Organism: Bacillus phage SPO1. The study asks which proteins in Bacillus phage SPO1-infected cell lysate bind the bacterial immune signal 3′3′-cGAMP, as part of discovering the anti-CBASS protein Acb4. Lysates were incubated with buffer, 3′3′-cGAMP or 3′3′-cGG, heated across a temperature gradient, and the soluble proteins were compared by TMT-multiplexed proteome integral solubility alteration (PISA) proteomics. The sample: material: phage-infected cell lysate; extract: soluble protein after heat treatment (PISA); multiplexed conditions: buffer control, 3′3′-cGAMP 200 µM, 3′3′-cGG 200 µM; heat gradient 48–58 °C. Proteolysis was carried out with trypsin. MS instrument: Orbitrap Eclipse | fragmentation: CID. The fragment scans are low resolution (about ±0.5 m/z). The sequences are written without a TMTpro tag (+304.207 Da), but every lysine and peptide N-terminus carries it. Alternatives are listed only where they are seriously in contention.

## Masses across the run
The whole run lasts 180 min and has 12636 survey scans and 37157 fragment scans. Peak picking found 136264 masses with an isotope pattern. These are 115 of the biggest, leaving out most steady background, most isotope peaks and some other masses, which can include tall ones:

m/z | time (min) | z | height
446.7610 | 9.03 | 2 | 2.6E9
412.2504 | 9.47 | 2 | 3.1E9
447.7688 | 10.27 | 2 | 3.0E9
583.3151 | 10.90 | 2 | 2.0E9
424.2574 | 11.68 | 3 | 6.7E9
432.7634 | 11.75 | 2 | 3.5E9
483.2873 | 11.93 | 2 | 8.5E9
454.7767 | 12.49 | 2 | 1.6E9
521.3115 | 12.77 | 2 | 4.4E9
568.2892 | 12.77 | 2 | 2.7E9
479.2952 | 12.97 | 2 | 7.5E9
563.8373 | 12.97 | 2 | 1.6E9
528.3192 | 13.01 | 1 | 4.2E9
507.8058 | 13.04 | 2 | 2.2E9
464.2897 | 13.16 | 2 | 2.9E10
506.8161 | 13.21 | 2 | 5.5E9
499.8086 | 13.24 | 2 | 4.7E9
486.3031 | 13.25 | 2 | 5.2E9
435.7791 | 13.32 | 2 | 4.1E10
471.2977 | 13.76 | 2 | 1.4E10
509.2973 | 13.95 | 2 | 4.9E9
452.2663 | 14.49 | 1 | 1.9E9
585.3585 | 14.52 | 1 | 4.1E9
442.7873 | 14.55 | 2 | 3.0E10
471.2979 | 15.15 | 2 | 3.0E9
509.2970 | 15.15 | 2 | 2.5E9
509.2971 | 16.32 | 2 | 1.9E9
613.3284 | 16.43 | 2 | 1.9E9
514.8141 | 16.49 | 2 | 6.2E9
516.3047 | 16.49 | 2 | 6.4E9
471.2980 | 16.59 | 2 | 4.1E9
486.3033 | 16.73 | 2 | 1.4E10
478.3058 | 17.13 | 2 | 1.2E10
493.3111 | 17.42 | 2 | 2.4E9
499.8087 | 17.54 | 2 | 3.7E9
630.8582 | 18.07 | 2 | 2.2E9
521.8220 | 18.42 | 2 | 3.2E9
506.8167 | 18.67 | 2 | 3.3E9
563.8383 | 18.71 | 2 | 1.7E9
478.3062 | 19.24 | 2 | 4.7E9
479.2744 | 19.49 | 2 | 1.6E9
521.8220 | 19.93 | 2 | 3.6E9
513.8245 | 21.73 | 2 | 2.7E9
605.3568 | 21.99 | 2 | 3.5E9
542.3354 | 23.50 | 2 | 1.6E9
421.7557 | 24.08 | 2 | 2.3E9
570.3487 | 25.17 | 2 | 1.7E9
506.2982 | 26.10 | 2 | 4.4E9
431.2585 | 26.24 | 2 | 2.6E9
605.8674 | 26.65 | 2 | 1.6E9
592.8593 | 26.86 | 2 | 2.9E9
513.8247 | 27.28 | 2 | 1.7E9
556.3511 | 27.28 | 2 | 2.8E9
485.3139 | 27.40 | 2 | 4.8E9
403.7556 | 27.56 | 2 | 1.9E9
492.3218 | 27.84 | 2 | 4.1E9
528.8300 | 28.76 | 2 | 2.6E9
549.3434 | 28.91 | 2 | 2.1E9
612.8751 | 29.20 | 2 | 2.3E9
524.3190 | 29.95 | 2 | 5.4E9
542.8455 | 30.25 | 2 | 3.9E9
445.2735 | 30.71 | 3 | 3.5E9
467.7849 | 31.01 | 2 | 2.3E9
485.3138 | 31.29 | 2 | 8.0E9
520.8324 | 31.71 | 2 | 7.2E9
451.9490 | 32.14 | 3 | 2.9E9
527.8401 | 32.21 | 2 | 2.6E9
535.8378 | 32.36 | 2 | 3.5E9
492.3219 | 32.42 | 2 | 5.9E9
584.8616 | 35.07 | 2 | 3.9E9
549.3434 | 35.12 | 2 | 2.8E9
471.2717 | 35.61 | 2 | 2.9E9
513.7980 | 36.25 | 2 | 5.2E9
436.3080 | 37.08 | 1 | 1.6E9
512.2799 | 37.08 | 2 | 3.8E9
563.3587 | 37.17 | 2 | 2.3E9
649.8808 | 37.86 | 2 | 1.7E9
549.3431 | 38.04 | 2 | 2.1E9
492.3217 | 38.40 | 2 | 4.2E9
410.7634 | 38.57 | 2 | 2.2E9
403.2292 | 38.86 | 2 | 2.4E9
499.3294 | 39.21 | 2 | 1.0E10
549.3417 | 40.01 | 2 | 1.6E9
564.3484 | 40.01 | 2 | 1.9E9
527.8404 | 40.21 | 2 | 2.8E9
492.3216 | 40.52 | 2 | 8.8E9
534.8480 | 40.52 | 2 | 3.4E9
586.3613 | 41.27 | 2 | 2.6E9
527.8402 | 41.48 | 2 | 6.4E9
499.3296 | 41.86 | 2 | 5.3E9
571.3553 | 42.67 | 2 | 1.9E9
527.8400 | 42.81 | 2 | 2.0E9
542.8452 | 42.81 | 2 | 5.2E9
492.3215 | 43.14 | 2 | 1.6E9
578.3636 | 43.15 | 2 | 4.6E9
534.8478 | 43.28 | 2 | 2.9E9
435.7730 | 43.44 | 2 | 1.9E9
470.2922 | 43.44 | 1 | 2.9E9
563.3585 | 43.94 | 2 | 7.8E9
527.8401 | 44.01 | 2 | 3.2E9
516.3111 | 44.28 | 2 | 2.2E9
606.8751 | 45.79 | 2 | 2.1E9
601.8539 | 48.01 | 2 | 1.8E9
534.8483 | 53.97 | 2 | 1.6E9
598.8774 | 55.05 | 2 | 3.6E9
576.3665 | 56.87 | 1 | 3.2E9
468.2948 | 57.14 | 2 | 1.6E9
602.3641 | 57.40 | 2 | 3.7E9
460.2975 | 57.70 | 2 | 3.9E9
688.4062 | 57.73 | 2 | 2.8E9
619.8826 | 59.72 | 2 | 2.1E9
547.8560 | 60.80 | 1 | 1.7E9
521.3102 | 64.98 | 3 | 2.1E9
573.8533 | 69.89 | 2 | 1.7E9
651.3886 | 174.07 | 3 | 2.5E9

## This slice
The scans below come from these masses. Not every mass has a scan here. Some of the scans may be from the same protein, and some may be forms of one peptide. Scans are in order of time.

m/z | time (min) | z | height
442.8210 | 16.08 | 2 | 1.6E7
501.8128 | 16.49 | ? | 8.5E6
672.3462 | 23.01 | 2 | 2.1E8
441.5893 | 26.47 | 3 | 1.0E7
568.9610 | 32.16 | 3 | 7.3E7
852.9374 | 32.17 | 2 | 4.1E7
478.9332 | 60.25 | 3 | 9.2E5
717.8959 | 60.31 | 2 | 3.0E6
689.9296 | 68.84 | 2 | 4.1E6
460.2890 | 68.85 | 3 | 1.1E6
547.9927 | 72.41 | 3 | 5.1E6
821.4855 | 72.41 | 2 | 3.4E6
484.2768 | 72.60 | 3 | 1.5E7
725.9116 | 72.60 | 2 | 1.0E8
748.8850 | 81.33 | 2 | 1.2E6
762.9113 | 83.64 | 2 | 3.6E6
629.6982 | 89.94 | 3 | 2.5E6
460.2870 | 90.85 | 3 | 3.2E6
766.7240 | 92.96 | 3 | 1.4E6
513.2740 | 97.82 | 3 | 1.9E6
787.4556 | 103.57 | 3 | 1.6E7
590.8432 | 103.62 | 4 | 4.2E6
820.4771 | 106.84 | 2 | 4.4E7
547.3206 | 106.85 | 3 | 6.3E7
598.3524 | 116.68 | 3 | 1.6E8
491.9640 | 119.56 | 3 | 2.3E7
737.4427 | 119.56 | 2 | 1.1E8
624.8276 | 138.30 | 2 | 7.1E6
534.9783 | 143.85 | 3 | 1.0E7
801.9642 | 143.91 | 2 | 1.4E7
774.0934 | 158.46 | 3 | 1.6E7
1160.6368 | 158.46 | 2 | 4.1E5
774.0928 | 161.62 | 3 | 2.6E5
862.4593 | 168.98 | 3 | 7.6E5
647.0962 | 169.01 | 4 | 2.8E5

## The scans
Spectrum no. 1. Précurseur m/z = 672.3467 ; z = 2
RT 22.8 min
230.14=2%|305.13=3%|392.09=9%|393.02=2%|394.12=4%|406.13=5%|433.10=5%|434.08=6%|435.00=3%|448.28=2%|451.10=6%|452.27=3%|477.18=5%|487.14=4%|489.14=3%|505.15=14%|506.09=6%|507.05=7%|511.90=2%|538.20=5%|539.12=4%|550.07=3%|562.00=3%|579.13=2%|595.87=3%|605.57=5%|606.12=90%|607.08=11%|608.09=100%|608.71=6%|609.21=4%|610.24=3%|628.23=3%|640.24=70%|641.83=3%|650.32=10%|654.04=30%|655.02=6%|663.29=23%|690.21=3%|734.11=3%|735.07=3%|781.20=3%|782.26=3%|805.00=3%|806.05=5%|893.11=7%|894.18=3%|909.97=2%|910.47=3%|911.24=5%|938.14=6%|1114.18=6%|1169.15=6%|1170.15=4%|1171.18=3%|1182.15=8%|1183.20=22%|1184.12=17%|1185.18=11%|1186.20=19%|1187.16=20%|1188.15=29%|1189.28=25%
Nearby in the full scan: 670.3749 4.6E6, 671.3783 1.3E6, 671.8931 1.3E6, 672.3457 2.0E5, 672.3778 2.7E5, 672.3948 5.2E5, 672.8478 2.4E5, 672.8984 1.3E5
Peaks accounted for: b3 654.04 | prec-18(2+) 663.29 | b3 isotope 655.02 | b1 406.13 | y6 690.21 | y4 448.28
First choice: TFTNQSGER [good]

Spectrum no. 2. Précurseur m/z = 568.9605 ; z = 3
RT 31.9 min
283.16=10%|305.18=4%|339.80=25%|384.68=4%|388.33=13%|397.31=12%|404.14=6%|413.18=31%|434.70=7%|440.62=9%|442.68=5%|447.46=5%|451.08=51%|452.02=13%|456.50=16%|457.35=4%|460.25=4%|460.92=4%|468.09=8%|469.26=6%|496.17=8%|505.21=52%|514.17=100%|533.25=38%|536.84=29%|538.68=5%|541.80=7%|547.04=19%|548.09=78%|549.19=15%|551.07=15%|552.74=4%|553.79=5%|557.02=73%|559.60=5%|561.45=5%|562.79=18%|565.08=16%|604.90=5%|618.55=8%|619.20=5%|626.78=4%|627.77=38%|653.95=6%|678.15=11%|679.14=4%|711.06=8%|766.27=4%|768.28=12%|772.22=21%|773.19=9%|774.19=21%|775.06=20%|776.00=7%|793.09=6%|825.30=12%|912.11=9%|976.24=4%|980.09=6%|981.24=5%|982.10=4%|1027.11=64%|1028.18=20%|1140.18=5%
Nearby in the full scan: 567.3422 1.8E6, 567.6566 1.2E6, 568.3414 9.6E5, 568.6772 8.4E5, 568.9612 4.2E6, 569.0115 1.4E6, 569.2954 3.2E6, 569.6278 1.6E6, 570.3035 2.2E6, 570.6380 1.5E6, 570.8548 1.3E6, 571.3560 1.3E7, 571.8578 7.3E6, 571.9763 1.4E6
Peaks accounted for: b8(2+) 514.17 | y2-17 548.09 | b8 1027.11 | b8-18(2+) 505.21 | y1 451.08 | b10(2+) 627.77 | b6(2+) 413.18 | y3(2+) 339.80 | b8 isotope 1028.18 | y2-18 547.04 | prec-18(3+) 562.79 | b7(2+) 456.50 | y2 565.08 | y2-17 isotope 549.19 | y1 isotope 452.02 | y4(2+) 397.31 | b6 825.30 | b5 768.28 | y3 678.15 | y2(2+) 283.16 | b7 912.11 | y5(2+) 440.62 | b4 711.06 | b3 653.95 | b9 1140.18 | y3 isotope 679.14 | b5(2+) 384.68
First choice: SM[+15.9949]DGGGSDINK [firm]
Protein: Gp34.62 (34.62, B6V308)

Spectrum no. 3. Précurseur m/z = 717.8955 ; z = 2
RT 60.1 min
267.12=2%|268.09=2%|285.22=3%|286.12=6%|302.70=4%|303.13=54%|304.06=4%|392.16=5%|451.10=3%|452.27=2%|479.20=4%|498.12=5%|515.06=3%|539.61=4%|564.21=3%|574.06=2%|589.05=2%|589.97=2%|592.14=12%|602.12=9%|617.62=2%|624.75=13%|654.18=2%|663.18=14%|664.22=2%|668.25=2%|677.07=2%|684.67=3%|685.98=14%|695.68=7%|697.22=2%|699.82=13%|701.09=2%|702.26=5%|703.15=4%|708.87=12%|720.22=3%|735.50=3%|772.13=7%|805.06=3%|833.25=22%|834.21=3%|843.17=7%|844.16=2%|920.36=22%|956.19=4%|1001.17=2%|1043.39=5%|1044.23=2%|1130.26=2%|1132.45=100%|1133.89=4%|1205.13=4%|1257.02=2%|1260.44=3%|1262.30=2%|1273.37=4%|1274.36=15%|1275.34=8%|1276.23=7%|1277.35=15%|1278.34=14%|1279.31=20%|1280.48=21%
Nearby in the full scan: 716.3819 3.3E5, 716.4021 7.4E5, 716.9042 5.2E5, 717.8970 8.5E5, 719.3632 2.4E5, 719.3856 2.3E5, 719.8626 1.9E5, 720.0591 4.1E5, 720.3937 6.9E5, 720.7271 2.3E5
Peaks accounted for: b9 1132.45 | y2 303.13 | b7 920.36 | b6 833.25 | b4 663.18 | prec-18(2+) 708.87 | b3 592.14 | y5 602.12 | y8 843.17 | y7 772.13 | y2-17 286.12 | b1 392.16 | b5-18 702.26 | y4-17 498.12 | y10 1043.39 | y9 956.19 | b2 479.20 | b10 1260.44 | a3 564.21 | a2 451.10 | b5 720.22 | y4 515.06 | b6 isotope 834.21 | y8 isotope 844.16 | y10 isotope 1044.23 | y6-18 697.22 | b4 isotope 664.22
First choice: SSIAGISPDQR [firm]

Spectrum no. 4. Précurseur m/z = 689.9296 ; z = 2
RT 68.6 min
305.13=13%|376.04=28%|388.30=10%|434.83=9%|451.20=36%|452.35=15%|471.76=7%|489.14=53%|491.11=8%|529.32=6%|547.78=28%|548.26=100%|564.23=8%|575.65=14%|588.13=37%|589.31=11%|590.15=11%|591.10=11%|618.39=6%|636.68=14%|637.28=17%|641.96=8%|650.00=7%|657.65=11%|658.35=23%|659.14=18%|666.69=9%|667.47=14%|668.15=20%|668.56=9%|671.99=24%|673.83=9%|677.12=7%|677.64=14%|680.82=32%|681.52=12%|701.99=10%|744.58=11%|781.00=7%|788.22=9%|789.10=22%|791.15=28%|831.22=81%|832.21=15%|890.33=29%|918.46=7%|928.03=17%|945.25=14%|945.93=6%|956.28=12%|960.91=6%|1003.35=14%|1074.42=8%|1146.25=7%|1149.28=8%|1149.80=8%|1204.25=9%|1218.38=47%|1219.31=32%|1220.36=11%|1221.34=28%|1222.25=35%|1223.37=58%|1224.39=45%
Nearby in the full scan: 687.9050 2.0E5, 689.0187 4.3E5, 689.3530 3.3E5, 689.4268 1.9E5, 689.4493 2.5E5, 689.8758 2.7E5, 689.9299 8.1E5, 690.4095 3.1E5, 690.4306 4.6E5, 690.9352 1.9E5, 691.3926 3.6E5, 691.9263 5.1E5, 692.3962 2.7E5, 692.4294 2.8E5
Peaks accounted for: y2 548.26 | b5 831.22 | b2 489.14 | b3 588.13 | y1 451.20 | prec-18(2+) 680.82 | y5 890.33 | y4 791.15 | b1 376.04 | b5 isotope 832.21 | y1 isotope 452.35 | y6 1003.35 | b3 isotope 589.31 | y3 677.12
First choice: AIVNEPK [firm]

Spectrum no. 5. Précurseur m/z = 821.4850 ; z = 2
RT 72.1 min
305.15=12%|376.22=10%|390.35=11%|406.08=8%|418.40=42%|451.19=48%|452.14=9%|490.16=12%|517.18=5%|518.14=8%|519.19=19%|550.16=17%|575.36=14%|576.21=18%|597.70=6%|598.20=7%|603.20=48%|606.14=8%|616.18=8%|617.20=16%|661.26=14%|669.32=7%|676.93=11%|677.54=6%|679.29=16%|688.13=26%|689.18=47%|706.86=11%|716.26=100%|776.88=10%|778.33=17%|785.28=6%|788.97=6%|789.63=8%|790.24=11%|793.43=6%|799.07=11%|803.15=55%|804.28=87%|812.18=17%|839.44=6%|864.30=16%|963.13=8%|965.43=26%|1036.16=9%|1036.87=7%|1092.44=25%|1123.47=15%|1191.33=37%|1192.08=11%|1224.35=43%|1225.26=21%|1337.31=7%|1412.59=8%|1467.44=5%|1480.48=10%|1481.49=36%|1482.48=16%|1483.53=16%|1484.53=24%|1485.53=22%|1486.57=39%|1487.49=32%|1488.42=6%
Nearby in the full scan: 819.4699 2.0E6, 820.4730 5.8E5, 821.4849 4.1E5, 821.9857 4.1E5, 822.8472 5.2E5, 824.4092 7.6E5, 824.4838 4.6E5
Peaks accounted for: y1 451.19 | y9 1224.35 | y6 965.43 | b8 1092.44 | y9 isotope 1225.26 | b2 519.19 | b5 778.33 | prec-18(2+) 812.18 | y2 550.16 | y5 864.30 | y3 679.29 | y8 1123.47 | y3-18 661.26 | y4-17 790.24 | y1 isotope 452.14 | b3 606.14
First choice: ITSATGQEVK [firm]

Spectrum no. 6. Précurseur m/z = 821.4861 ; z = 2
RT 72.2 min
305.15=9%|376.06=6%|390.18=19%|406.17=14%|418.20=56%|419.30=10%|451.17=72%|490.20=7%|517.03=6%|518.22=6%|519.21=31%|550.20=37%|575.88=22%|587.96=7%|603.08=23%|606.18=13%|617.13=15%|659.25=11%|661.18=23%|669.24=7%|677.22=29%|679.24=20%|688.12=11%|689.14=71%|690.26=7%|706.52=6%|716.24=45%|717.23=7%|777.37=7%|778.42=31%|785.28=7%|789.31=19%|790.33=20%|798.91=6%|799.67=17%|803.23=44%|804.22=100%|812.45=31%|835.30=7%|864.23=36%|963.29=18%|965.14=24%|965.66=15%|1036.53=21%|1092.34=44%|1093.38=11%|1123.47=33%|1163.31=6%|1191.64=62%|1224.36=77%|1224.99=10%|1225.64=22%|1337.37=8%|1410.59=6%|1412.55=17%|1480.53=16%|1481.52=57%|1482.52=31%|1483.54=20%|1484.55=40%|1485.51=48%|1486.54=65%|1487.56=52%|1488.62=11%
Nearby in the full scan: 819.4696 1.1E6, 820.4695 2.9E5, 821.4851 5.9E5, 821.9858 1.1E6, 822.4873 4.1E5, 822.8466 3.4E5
Same precursor as scan 5 and at about the same time. Recurring here: that scan's b5, b8, y1, y2, y3, y5, y8 and y9.
Peaks accounted for: y9 1224.36 | y1 451.17 | b9 1191.64 | b1 418.20 | b8 1092.34 | y2 550.20 | y5 864.23 | y8 1123.47 | prec-18(2+) 812.45 | b5 778.42 | b2 519.21 | b4 677.22 | y3-18 661.18 | y7 1036.53 | y3 679.24 | y4-17 790.33 | y4-18 789.31 | a1 390.18 | b7 963.29 | b3 606.18 | b4-18 659.25 | b8 isotope 1093.38 | b1 isotope 419.30 | b6 835.30 | b3-18 587.96
First choice: ITSATGQEVK [firm]

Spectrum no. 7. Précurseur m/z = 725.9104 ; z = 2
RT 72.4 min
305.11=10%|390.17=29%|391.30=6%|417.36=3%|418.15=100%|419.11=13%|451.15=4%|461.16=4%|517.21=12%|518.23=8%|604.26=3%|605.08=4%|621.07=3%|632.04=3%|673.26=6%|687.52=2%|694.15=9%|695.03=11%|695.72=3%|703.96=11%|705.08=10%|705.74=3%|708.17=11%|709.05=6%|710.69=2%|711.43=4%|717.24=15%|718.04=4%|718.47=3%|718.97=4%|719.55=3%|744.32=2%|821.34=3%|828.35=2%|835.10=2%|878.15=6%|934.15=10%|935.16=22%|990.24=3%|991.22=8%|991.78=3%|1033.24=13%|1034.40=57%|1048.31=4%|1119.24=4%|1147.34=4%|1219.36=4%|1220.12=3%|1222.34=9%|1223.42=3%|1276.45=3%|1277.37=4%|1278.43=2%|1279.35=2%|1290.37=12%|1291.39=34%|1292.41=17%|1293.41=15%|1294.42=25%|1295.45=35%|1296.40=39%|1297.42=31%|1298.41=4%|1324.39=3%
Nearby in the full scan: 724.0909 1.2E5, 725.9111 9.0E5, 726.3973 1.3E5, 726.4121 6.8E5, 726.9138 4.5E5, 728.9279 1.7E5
Peaks accounted for: b1 418.15 | a1 390.17 | b1 isotope 419.11 | y11 1033.24 | b2 517.21 | y10 934.15 | y5 461.16 | b3 604.26 | b7 990.24 | b11 1276.45
First choice: IVSESGIGAGTR [good]

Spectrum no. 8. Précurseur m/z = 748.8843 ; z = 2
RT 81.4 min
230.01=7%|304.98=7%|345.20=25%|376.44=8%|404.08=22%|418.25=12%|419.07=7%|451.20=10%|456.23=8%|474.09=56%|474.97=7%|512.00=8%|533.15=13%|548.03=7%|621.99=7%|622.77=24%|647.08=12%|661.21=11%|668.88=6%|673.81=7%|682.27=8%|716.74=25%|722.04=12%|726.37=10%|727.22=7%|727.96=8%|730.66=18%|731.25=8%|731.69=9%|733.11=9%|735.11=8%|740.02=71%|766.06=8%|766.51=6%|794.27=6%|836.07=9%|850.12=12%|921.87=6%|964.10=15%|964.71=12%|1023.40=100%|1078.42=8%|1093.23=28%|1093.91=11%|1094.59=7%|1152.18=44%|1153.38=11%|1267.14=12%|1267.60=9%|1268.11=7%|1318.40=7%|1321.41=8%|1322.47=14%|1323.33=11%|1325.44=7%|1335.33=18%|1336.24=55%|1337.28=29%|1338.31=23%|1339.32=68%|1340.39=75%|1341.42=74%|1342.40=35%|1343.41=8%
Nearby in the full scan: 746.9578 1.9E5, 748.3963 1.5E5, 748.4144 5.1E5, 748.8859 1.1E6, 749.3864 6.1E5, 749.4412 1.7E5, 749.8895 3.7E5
Peaks accounted for: b6 1023.40 | prec-18(2+) 740.02 | y4 474.09 | b7 1152.18 | y9 1093.23 | y3 345.20 | b1 404.08 | y8 964.10 | b9 1322.47 | b2 533.15 | y7 850.12 | b3 647.08 | b7 isotope 1153.38 | b9 isotope 1323.33 | y4-18 456.23 | y4 isotope 474.97 | b4 794.27
First choice: VENFNDEIGR [good]
Protein: Gp1.3 (1.3, B6V2Y3)

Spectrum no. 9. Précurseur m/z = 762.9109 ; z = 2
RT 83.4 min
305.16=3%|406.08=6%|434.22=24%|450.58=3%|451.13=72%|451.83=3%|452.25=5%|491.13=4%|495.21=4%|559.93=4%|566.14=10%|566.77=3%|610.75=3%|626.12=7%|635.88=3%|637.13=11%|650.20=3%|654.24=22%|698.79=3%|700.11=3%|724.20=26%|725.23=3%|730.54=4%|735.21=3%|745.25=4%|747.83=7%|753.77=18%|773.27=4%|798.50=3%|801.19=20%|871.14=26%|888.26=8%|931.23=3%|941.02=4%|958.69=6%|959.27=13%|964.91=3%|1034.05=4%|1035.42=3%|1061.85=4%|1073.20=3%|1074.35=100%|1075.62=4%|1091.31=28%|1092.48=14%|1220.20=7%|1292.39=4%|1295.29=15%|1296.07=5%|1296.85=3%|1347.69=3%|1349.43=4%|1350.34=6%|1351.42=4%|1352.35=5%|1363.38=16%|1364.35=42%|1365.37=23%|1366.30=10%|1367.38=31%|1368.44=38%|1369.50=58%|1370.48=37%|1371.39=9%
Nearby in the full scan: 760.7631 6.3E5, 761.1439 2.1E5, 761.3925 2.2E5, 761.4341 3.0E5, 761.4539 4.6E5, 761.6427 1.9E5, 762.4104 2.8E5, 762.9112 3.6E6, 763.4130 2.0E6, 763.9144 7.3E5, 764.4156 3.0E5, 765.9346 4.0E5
Peaks accounted for: b7 1074.35 | y1 451.13 | y7 1091.31 | y4 724.20 | y5 or b5-17 871.14 | b1 or y1-17 434.22 | b3 654.24 | b4 801.19 | prec-18(2+) 753.77 | y7 isotope 1092.48 | b6 959.27 | y3 637.13 | y2 566.14 | b5 888.26 | a3 626.12 | a1 406.08 | a4 773.27 | b2 491.13 | y4 isotope 725.23
First choice: EGYFSADK [firm]

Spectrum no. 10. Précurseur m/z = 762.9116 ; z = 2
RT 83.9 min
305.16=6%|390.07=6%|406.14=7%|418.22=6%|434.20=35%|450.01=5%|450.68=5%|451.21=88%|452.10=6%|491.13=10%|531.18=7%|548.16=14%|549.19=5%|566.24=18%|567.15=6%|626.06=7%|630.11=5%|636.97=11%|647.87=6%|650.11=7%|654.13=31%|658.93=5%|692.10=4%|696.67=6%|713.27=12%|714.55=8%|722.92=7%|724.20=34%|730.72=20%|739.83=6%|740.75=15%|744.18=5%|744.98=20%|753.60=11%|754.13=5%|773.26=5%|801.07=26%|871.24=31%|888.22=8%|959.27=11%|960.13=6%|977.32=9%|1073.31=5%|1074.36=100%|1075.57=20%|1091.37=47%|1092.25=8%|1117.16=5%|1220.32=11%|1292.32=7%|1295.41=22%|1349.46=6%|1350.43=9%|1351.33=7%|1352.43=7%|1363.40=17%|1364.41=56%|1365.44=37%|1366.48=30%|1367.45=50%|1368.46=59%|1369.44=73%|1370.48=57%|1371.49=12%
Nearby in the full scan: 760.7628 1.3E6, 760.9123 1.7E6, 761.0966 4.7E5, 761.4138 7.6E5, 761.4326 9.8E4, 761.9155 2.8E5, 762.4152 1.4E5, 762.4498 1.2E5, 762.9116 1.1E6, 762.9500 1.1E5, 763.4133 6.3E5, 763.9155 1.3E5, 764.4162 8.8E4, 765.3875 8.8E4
Same precursor as scan 9. Recurring here: that scan's b5, b6, b7, y1, y2, y3, y4 and y7.
Peaks accounted for: b7 1074.36 | y1 451.21 | y7 1091.37 | b1 434.20 | y4 724.20 | b3 654.13 | y5 871.24 | b4 801.07 | y2 566.24 | y2-18 548.16 | prec-18(2+) 753.60 | b6 959.27 | y3 636.97 | b2 491.13 | y7 isotope 1092.25 | b5 888.22 | a3 626.06 | a1 406.14 | y2 isotope 567.15 | y1 isotope 452.10 | b6 isotope 960.13 | a4 773.26 | y7-18 1073.31
First choice: EGYFSADK [firm]

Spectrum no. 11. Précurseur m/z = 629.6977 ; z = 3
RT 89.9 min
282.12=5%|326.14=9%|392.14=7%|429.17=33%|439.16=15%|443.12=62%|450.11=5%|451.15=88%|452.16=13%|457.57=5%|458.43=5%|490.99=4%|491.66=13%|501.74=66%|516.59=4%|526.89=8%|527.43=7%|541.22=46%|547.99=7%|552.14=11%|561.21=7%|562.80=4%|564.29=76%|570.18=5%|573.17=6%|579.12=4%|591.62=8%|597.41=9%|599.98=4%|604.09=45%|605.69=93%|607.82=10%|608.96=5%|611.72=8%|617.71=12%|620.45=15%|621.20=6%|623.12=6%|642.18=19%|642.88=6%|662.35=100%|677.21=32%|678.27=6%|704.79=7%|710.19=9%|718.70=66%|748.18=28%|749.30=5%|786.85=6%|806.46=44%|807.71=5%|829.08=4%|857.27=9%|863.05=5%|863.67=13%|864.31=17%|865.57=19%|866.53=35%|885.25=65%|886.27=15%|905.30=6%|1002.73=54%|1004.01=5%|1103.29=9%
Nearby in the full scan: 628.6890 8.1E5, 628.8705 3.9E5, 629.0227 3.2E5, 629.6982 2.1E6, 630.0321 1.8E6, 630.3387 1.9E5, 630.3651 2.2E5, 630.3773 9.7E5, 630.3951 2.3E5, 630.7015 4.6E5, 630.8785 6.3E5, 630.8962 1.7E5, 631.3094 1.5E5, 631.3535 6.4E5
Peaks accounted for: b10(2+) 662.35 | b9(2+) 605.69 | y1 451.15 | y2 564.29 | b11(2+) 718.70 | y6(2+) 501.74 | b6 885.25 | b6(2+) 443.12 | y6 1002.73 | b8(2+) 541.22 | b3 604.09 | y4 806.46 | y3 677.21 | b5 or y11(2+) 748.18 | y9(2+) 642.18 | b6 isotope 886.27 | b7(2+) 491.66 | y1 isotope 452.16 | b1 392.14 | y5 905.30 | y3 isotope 678.27 | y7(2+) 570.18
First choice: SPDSGHPVELIK [firm]

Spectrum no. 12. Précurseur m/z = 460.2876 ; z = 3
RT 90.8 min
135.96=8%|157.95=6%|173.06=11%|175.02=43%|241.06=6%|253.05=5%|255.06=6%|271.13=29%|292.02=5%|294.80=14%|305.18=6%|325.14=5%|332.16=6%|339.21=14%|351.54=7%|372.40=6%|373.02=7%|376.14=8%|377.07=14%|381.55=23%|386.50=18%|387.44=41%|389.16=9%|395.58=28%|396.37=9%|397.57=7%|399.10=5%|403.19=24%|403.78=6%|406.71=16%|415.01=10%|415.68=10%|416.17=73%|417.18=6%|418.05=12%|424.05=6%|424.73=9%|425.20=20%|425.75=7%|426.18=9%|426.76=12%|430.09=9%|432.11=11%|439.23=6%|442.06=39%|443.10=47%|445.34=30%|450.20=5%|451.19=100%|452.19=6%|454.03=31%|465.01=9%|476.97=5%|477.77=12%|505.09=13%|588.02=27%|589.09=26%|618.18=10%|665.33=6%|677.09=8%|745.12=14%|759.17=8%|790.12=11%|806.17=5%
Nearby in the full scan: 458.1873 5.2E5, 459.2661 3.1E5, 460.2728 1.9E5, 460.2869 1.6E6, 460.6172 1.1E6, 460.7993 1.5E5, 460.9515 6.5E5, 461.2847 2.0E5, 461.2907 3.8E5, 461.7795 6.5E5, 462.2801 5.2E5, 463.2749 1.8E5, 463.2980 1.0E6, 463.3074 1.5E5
Peaks accounted for: y1 451.19 | b5(2+) 416.17 | y4-18(2+) 387.44 | y3(2+) 339.21 | b6(2+) 465.01 | b1 376.14 | y1 isotope 452.19
First choice: AIVNEPK [good]

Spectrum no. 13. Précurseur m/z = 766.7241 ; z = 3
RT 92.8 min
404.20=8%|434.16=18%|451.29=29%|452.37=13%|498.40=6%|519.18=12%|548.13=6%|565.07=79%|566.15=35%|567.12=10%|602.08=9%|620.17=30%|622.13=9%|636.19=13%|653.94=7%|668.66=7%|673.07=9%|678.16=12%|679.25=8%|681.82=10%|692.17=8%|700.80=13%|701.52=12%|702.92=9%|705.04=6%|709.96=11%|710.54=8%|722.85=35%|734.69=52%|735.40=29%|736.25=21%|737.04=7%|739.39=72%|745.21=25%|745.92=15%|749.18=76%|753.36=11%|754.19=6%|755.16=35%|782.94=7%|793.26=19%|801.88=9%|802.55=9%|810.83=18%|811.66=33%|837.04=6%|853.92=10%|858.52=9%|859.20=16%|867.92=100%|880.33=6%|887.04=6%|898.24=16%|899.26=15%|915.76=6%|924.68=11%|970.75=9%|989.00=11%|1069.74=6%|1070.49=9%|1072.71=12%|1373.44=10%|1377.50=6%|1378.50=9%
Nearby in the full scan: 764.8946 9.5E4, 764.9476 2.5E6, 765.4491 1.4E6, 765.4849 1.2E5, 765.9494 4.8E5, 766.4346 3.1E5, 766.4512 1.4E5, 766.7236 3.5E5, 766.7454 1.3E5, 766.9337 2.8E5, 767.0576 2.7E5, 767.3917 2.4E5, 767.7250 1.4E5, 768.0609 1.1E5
Against scan 2, this peptide measures about 593.29 Da heavier. Recurring here: that scan's y1, y2 and y3. Moved by the same mass, divided by the ion's charge: that scan's b6(2+) to 709.96 (b11(2+) here), b7(2+) to 753.36 (b12(2+) here), b8(2+) to 810.83 (b13(2+) here), b10(2+) to 924.68 (b15(2+) here).
Peaks accounted for: y2 565.07 | y2 isotope 566.15 | y1 451.29 | b4 735.40 | y4 793.26 | b13(2+) 810.83 | y1-17 434.16 | b5 898.24 | y11(2+) or b11-18(2+) 700.80 | y3 678.16 | b12(2+) 753.36 | b15(2+) 924.68 | b11(2+) 709.96 | b3 622.13 | b14-18(2+) 858.52 | b13-18(2+) 801.88 | y2-17 548.13
First choice: GM[+15.9949]IIYSM[+15.9949]DGGGSDINK [good]
Protein: Gp34.62 (34.62, B6V308)

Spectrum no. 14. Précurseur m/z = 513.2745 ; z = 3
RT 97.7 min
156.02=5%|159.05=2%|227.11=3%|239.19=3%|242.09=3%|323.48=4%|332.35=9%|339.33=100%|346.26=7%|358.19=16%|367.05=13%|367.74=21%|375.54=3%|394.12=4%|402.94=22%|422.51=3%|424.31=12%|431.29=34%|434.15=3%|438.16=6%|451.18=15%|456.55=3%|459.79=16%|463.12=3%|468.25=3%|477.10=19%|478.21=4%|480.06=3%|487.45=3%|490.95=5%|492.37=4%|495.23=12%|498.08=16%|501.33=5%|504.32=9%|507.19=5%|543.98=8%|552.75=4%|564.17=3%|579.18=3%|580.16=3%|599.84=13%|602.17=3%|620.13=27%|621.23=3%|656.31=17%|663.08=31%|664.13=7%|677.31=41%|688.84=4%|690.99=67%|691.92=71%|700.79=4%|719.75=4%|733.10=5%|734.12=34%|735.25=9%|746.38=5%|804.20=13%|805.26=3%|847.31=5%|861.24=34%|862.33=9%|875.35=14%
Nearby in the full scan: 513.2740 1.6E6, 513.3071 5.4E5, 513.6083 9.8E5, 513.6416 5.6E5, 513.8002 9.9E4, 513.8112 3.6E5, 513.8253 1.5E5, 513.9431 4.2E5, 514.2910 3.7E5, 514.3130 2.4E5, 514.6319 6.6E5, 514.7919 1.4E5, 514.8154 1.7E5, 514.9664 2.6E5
Peaks accounted for: b10(2+) 691.92 | b4 690.99 | y6 734.12 | y5 663.08 | b3 620.13 | b5(2+) 402.94 | y6(2+) 367.74 | y4 477.10 | b9(2+) 656.31 | y8(2+) 459.79 | b6 875.35 | b5 804.20 | b8(2+) 599.84 | y7(2+) 424.31 | y5(2+) 332.35 | y6 isotope 735.25 | y5 isotope 664.13 | b6(2+) 438.16 | y7 847.31 | y4 isotope 478.21 | y10(2+) 552.75 | b3 isotope 621.23 | b1 434.15 | b3-18 602.17 | a2 463.12 | b5 isotope 805.26
First choice: EGEAIAWHLAH [firm]

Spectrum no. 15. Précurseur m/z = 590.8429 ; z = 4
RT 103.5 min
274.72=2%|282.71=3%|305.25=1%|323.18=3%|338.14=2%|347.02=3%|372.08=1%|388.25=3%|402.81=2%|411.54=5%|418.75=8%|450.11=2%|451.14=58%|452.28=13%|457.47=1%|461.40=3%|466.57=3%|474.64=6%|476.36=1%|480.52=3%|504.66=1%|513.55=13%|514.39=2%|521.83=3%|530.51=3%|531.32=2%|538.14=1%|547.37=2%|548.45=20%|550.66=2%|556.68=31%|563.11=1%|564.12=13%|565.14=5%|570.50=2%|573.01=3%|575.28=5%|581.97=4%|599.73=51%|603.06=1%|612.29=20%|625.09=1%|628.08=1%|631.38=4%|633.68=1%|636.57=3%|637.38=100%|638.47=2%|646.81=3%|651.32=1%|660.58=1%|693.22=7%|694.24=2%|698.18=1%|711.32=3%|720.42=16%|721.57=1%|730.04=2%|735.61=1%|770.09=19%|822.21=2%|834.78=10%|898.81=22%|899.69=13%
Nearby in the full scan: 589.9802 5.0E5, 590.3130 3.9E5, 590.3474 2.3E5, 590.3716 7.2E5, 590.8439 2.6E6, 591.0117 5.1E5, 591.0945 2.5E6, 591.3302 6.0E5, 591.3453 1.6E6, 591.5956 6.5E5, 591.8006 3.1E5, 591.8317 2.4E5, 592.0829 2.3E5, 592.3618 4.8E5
Peaks accounted for: y1 451.14 | b10(2+) 898.81 | b8(2+) 770.09 | b7(2+) 720.42 | y2 564.12 | y1 isotope 452.28 | b9(2+) 834.78 | b2(2+) 418.75 | y3 693.22 | y4(2+) 411.54 | y2 isotope 565.14 | y2(2+) 282.71 | b6(2+) 646.81 | y3(2+) 347.02 | y4 822.21 | y3 isotope 694.24
First choice: KVPEETM[+15.9949]VEELK [firm]

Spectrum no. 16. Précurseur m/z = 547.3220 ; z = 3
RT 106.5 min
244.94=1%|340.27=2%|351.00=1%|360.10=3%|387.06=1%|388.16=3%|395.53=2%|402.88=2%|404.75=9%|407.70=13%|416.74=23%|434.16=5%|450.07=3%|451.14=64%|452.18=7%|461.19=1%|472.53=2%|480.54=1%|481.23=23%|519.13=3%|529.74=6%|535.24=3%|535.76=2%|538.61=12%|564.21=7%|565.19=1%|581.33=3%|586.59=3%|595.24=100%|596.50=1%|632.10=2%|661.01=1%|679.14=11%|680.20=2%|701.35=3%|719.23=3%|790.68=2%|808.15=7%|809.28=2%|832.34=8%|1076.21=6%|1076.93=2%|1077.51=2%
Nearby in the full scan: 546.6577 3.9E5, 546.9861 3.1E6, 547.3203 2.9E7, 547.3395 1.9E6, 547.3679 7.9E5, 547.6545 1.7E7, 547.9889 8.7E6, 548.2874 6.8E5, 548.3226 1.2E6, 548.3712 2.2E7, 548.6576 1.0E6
Peaks accounted for: b8(2+) 595.24 | y1 451.14 | b5(2+) 416.74 | b6(2+) 481.23 | b5-18(2+) 407.70 | b7(2+) 538.61 | y3 679.14 | y4(2+) 404.75 | b5 832.34 | y2 564.21 | b7-18(2+) 529.74 | y1-17 434.16 | b4 719.23 | b4(2+) 360.10 | y3 isotope 680.20 | y2 isotope 565.19
First choice: NVNSIEDLK [firm]

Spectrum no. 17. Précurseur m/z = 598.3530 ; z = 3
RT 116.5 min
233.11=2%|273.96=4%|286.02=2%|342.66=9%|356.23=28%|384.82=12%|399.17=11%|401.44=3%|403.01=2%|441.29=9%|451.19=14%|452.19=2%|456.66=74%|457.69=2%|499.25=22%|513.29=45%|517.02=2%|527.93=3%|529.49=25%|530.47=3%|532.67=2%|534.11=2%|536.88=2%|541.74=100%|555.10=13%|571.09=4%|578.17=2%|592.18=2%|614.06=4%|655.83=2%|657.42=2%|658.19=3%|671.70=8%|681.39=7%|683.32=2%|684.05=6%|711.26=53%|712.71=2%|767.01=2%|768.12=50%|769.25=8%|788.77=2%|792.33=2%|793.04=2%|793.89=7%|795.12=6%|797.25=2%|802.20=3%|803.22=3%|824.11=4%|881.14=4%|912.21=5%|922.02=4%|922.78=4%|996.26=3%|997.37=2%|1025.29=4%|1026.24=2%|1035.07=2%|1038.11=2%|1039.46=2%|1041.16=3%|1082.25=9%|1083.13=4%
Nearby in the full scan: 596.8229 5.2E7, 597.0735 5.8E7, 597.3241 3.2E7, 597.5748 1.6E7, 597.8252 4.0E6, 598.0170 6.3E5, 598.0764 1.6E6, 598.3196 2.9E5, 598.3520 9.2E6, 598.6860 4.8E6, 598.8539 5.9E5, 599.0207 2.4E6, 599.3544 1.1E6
Peaks accounted for: b7(2+) 541.74 | b5(2+) 456.66 | y3 711.26 | y4 768.12 | b6(2+) 513.29 | y3(2+) 356.23 | y6(2+) 499.25 | y1 451.19 | y7(2+) 555.10 | y4(2+) 384.82 | b4(2+) 399.17 | y5(2+) 441.29 | b3(2+) 342.66 | b7 1082.25 | y4 isotope 769.25 | b3 684.05 | b5 912.21 | b2 571.09 | y5 881.14 | b6 1025.29 | y2 614.06 | b7 isotope 1083.13 | y6 996.26 | b4 797.25 | b6 isotope 1026.24 | y6 isotope 997.37 | y1 isotope 452.19
First choice: EHIIDIGPYK [firm]
Protein: Gp34.62 (34.62, B6V308)

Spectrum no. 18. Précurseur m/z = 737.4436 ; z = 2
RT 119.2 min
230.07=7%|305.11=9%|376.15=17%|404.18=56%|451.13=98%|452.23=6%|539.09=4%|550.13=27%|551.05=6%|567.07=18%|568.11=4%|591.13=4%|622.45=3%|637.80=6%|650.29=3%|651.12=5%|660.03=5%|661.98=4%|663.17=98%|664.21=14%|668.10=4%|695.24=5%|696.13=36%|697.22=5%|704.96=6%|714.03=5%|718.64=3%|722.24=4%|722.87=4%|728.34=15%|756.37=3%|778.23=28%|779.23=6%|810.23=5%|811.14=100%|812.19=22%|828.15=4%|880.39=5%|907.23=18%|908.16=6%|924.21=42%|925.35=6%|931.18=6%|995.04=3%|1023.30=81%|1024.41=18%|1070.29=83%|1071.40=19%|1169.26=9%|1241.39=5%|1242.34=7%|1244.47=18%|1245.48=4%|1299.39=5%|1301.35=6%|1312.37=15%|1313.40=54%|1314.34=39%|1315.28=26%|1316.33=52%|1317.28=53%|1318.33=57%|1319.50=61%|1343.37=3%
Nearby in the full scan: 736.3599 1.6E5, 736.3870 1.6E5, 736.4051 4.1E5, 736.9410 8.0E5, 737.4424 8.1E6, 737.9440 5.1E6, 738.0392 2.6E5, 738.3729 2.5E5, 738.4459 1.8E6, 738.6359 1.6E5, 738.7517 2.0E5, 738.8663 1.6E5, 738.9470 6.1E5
Peaks accounted for: b4 811.14 | y3 663.17 | y1 451.13 | y6 1070.29 | b6 1023.30 | b1 404.18 | b5 924.21 | b3 696.13 | y4 778.23 | y2 550.13 | b4 isotope 812.19 | y6 isotope 1071.40 | y5 907.23 | b2 567.07 | b6 isotope 1024.41 | a1 376.15 | prec-18(2+) 728.34 | y3 isotope 664.21 | b5 isotope 925.35 | y1 isotope 452.23 | y2 isotope 551.05 | y5 isotope 908.16 | y4 isotope 779.23 | b3 isotope 697.22 | b2 isotope 568.11 | a3 668.10 | a2 539.09
First choice: VYEDLVK [firm]
Protein: Gp1.3 (1.3, B6V2Y3)

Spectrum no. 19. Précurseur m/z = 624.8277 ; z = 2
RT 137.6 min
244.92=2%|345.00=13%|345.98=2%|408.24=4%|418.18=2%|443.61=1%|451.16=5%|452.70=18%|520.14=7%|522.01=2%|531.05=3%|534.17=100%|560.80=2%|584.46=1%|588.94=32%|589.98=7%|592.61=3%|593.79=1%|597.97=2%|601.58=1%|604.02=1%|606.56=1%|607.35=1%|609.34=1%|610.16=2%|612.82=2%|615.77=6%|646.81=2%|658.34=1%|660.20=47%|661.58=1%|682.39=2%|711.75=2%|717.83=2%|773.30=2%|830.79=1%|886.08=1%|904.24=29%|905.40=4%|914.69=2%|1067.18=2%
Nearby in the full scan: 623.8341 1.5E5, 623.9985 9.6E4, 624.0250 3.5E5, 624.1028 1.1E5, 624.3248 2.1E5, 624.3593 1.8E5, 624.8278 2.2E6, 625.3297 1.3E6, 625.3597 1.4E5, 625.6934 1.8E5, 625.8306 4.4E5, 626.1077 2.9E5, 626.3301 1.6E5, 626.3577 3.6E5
Peaks accounted for: b3 660.20 | y4 588.94 | b5 904.24 | y2 345.00 | y4 isotope 589.98 | prec-18(2+) 615.77 | b5 isotope 905.40 | b2 531.05 | b1 418.18 | b6 1067.18
First choice: ILEPM[+15.9949]YY [good]

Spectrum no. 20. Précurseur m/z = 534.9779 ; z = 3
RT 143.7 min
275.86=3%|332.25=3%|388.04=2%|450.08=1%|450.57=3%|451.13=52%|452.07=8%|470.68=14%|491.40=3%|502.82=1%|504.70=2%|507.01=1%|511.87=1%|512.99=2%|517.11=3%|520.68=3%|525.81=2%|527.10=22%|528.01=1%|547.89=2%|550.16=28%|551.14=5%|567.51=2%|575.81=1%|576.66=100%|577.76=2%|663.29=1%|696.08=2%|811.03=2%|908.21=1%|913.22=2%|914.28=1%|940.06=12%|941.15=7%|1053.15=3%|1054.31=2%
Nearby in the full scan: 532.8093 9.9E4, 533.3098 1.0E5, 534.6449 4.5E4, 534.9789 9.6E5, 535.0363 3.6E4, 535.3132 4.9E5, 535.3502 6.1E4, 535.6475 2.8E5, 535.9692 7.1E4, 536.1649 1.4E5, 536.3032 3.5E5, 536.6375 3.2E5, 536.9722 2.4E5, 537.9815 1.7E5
Peaks accounted for: b7(2+) 576.66 | y1 451.13 | y2 550.16 | b6(2+) 527.10 | b5(2+) 470.68 | b5 940.06 | y1 isotope 452.07 | b5 isotope 941.15 | y2 isotope 551.14 | b6 1053.15 | y3(2+) 332.25 | b7-18(2+) 567.51 | b6 isotope 1054.31
First choice: DYIDELVK [firm]
Protein: Gp34.62 (34.62, B6V308)

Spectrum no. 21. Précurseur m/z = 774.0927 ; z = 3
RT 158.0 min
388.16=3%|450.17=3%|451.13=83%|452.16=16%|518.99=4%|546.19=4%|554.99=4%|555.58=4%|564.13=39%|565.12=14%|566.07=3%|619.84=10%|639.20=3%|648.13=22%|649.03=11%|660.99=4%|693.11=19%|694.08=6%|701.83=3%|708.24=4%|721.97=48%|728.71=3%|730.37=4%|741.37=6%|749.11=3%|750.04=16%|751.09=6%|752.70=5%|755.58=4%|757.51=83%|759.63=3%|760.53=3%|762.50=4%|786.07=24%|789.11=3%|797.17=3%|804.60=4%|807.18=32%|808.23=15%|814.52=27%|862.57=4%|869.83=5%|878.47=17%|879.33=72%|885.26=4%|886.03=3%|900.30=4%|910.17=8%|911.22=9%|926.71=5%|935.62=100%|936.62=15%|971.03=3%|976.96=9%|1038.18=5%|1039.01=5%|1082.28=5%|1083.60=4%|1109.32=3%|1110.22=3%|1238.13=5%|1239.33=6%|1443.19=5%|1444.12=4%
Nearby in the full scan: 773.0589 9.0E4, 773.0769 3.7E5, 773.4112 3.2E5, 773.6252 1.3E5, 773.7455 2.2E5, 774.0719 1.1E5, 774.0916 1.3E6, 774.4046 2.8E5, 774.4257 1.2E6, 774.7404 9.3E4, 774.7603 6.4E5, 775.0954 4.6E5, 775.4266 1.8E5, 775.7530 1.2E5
Peaks accounted for: b15(2+) 935.62 | y1 451.13 | b11(2+) 757.51 | b14(2+) 879.33 | b10(2+) 721.97 | y2 564.13 | y5 807.18 | b13(2+) 814.52 | b12(2+) 786.07 | b9(2+) 648.13 | y3 693.11 | y4 750.04 | y1 isotope 452.16 | y5 isotope 808.23 | y2 isotope 565.12 | b8(2+) 619.84 | b5 910.17 | y3 isotope 694.08 | y4 isotope 751.09 | b6 1038.18 | y8 1082.28 | a2 518.99 | b7 1109.32 | b4 797.17 | y5-18 789.11
First choice: EISYIQAEGFAGGELK [firm]

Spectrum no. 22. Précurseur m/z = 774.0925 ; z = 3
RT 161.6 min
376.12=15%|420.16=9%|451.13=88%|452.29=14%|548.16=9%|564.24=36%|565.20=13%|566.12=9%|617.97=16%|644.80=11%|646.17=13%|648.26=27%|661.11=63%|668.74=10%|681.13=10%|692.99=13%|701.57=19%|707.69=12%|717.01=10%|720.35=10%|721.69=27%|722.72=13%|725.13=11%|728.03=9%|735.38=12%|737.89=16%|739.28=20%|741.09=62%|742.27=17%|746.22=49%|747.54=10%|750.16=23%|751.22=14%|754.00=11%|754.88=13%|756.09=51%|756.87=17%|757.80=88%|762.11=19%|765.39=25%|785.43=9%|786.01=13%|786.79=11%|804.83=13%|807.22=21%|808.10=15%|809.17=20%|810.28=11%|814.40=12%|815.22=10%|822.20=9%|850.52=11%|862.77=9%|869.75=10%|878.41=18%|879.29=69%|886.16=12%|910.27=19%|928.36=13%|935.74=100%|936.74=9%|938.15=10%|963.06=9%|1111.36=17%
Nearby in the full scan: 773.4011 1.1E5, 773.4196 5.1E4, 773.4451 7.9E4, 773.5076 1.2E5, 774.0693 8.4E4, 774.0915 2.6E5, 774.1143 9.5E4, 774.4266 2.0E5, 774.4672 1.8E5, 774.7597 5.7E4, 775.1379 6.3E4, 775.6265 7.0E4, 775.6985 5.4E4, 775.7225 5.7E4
Same precursor as scan 21, but 4 min later. Recurring here: that scan's b12(2+), b13(2+), b14(2+), b15(2+), y1, y2, y4 and y5.
Peaks accounted for: b15(2+) 935.74 | y1 451.13 | b11(2+) 757.80 | b14(2+) 879.29 | y2 564.24 | b10(2+) 721.69 | b9(2+) 648.26 | y4 750.16 | y5 807.22 | b5 910.27 | y6 878.41 | y4 isotope 751.22 | y1 isotope 452.29 | y2 isotope 565.20 | b12(2+) 786.01 | b13(2+) 814.40
First choice: EISYIQAEGFAGGELK [firm]

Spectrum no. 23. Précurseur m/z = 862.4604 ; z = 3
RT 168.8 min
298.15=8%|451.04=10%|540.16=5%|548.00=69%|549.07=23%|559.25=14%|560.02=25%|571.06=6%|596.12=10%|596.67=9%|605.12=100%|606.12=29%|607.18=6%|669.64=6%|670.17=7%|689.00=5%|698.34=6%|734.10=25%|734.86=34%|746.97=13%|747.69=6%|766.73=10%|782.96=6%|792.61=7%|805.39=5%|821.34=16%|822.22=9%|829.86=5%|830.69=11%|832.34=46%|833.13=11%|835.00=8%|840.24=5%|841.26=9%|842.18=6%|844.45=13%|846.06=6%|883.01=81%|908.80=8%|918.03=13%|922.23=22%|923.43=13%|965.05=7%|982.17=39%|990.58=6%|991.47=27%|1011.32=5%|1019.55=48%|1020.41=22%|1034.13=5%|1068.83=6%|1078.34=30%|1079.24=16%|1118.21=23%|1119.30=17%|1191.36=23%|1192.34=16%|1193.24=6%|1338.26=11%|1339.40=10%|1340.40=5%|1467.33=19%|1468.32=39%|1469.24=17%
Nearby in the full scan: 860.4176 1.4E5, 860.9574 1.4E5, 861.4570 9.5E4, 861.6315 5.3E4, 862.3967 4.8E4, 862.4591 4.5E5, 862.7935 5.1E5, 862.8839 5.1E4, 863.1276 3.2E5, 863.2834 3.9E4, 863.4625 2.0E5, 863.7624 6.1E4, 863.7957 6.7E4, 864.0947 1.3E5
Peaks accounted for: y3 605.12 | b12(2+) 883.01 | y2 548.00 | b15(2+) 1019.55 | b11(2+) 832.34 | b9(2+) 734.86 | b6 1078.34 | y3 isotope 606.12 | y8(2+) 560.02 | b7 1191.36 | y2 isotope 549.07 | y8 1118.21 | y6 922.23 | b9 1467.33 | y8 isotope 1119.30 | y5 821.34 | b7 isotope 1192.34 | b6 isotope 1079.24 | b4 746.97 | b8 1338.26 | b8 isotope 1339.40 | b7(2+) 596.12 | y1 451.04 | y5 isotope 822.22 | b5 965.05 | b10(2+) 782.96 | b14(2+) 990.58 | b8(2+) 669.64 | y15(2+) 1034.13
First choice: DVEVW[+31.9898]IIM[+15.9949]EPVTSEGPK [good]
Protein: Gp34.62 (34.62, B6V308)

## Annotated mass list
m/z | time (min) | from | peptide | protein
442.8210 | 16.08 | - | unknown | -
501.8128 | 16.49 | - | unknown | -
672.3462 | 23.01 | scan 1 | TFTNQSGER | -
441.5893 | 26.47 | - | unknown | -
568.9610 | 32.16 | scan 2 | SM[+15.9949]DGGGSDINK | Gp34.62 (B6V308)
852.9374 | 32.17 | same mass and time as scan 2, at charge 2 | SM[+15.9949]DGGGSDINK | Gp34.62 (B6V308)
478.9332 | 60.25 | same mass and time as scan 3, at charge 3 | SSIAGISPDQR | -
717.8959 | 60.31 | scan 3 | SSIAGISPDQR | -
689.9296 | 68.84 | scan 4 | AIVNEPK | -
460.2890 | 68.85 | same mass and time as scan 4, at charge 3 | AIVNEPK | -
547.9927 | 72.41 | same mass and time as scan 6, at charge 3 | ITSATGQEVK | -
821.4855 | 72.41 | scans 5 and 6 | ITSATGQEVK | -
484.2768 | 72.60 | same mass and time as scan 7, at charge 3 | IVSESGIGAGTR | -
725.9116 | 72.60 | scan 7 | IVSESGIGAGTR | -
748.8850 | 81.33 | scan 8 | VENFNDEIGR | Gp1.3 (B6V2Y3)
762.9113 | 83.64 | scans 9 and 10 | EGYFSADK | -
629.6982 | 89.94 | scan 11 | SPDSGHPVELIK | -
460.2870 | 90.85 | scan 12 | AIVNEPK | -
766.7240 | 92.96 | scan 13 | GM[+15.9949]IIYSM[+15.9949]DGGGSDINK | Gp34.62 (B6V308)
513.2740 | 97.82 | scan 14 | EGEAIAWHLAH | -
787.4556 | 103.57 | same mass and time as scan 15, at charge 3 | KVPEETM[+15.9949]VEELK | -
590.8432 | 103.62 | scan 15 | KVPEETM[+15.9949]VEELK | -
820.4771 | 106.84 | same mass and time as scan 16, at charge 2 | NVNSIEDLK | -
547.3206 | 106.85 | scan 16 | NVNSIEDLK | -
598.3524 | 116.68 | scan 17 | EHIIDIGPYK | Gp34.62 (B6V308)
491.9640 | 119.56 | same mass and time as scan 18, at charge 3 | VYEDLVK | Gp1.3 (B6V2Y3)
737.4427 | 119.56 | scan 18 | VYEDLVK | Gp1.3 (B6V2Y3)
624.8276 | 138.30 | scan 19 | ILEPM[+15.9949]YY | -
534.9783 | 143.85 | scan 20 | DYIDELVK | Gp34.62 (B6V308)
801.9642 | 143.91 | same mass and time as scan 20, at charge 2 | DYIDELVK | Gp34.62 (B6V308)
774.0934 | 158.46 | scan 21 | EISYIQAEGFAGGELK | -
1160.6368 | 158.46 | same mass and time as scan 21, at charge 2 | EISYIQAEGFAGGELK | -
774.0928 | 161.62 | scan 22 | EISYIQAEGFAGGELK | -
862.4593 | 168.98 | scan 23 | DVEVW[+31.9898]IIM[+15.9949]EPVTSEGPK | Gp34.62 (B6V308)
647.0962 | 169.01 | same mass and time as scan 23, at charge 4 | DVEVW[+31.9898]IIM[+15.9949]EPVTSEGPK | Gp34.62 (B6V308)

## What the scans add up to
- Scans 2, 13, 17, 20 and 23: 5 peptides of Gp34.62 (34.62, B6V308). These scans cover residues 15-30, 36-45, 53-60 and 67-83 of its 117 residues.
- Scans 8 and 18: 2 peptides of Gp1.3 (1.3, B6V2Y3). These scans cover residues 20-26 and 59-68 of its 96 residues.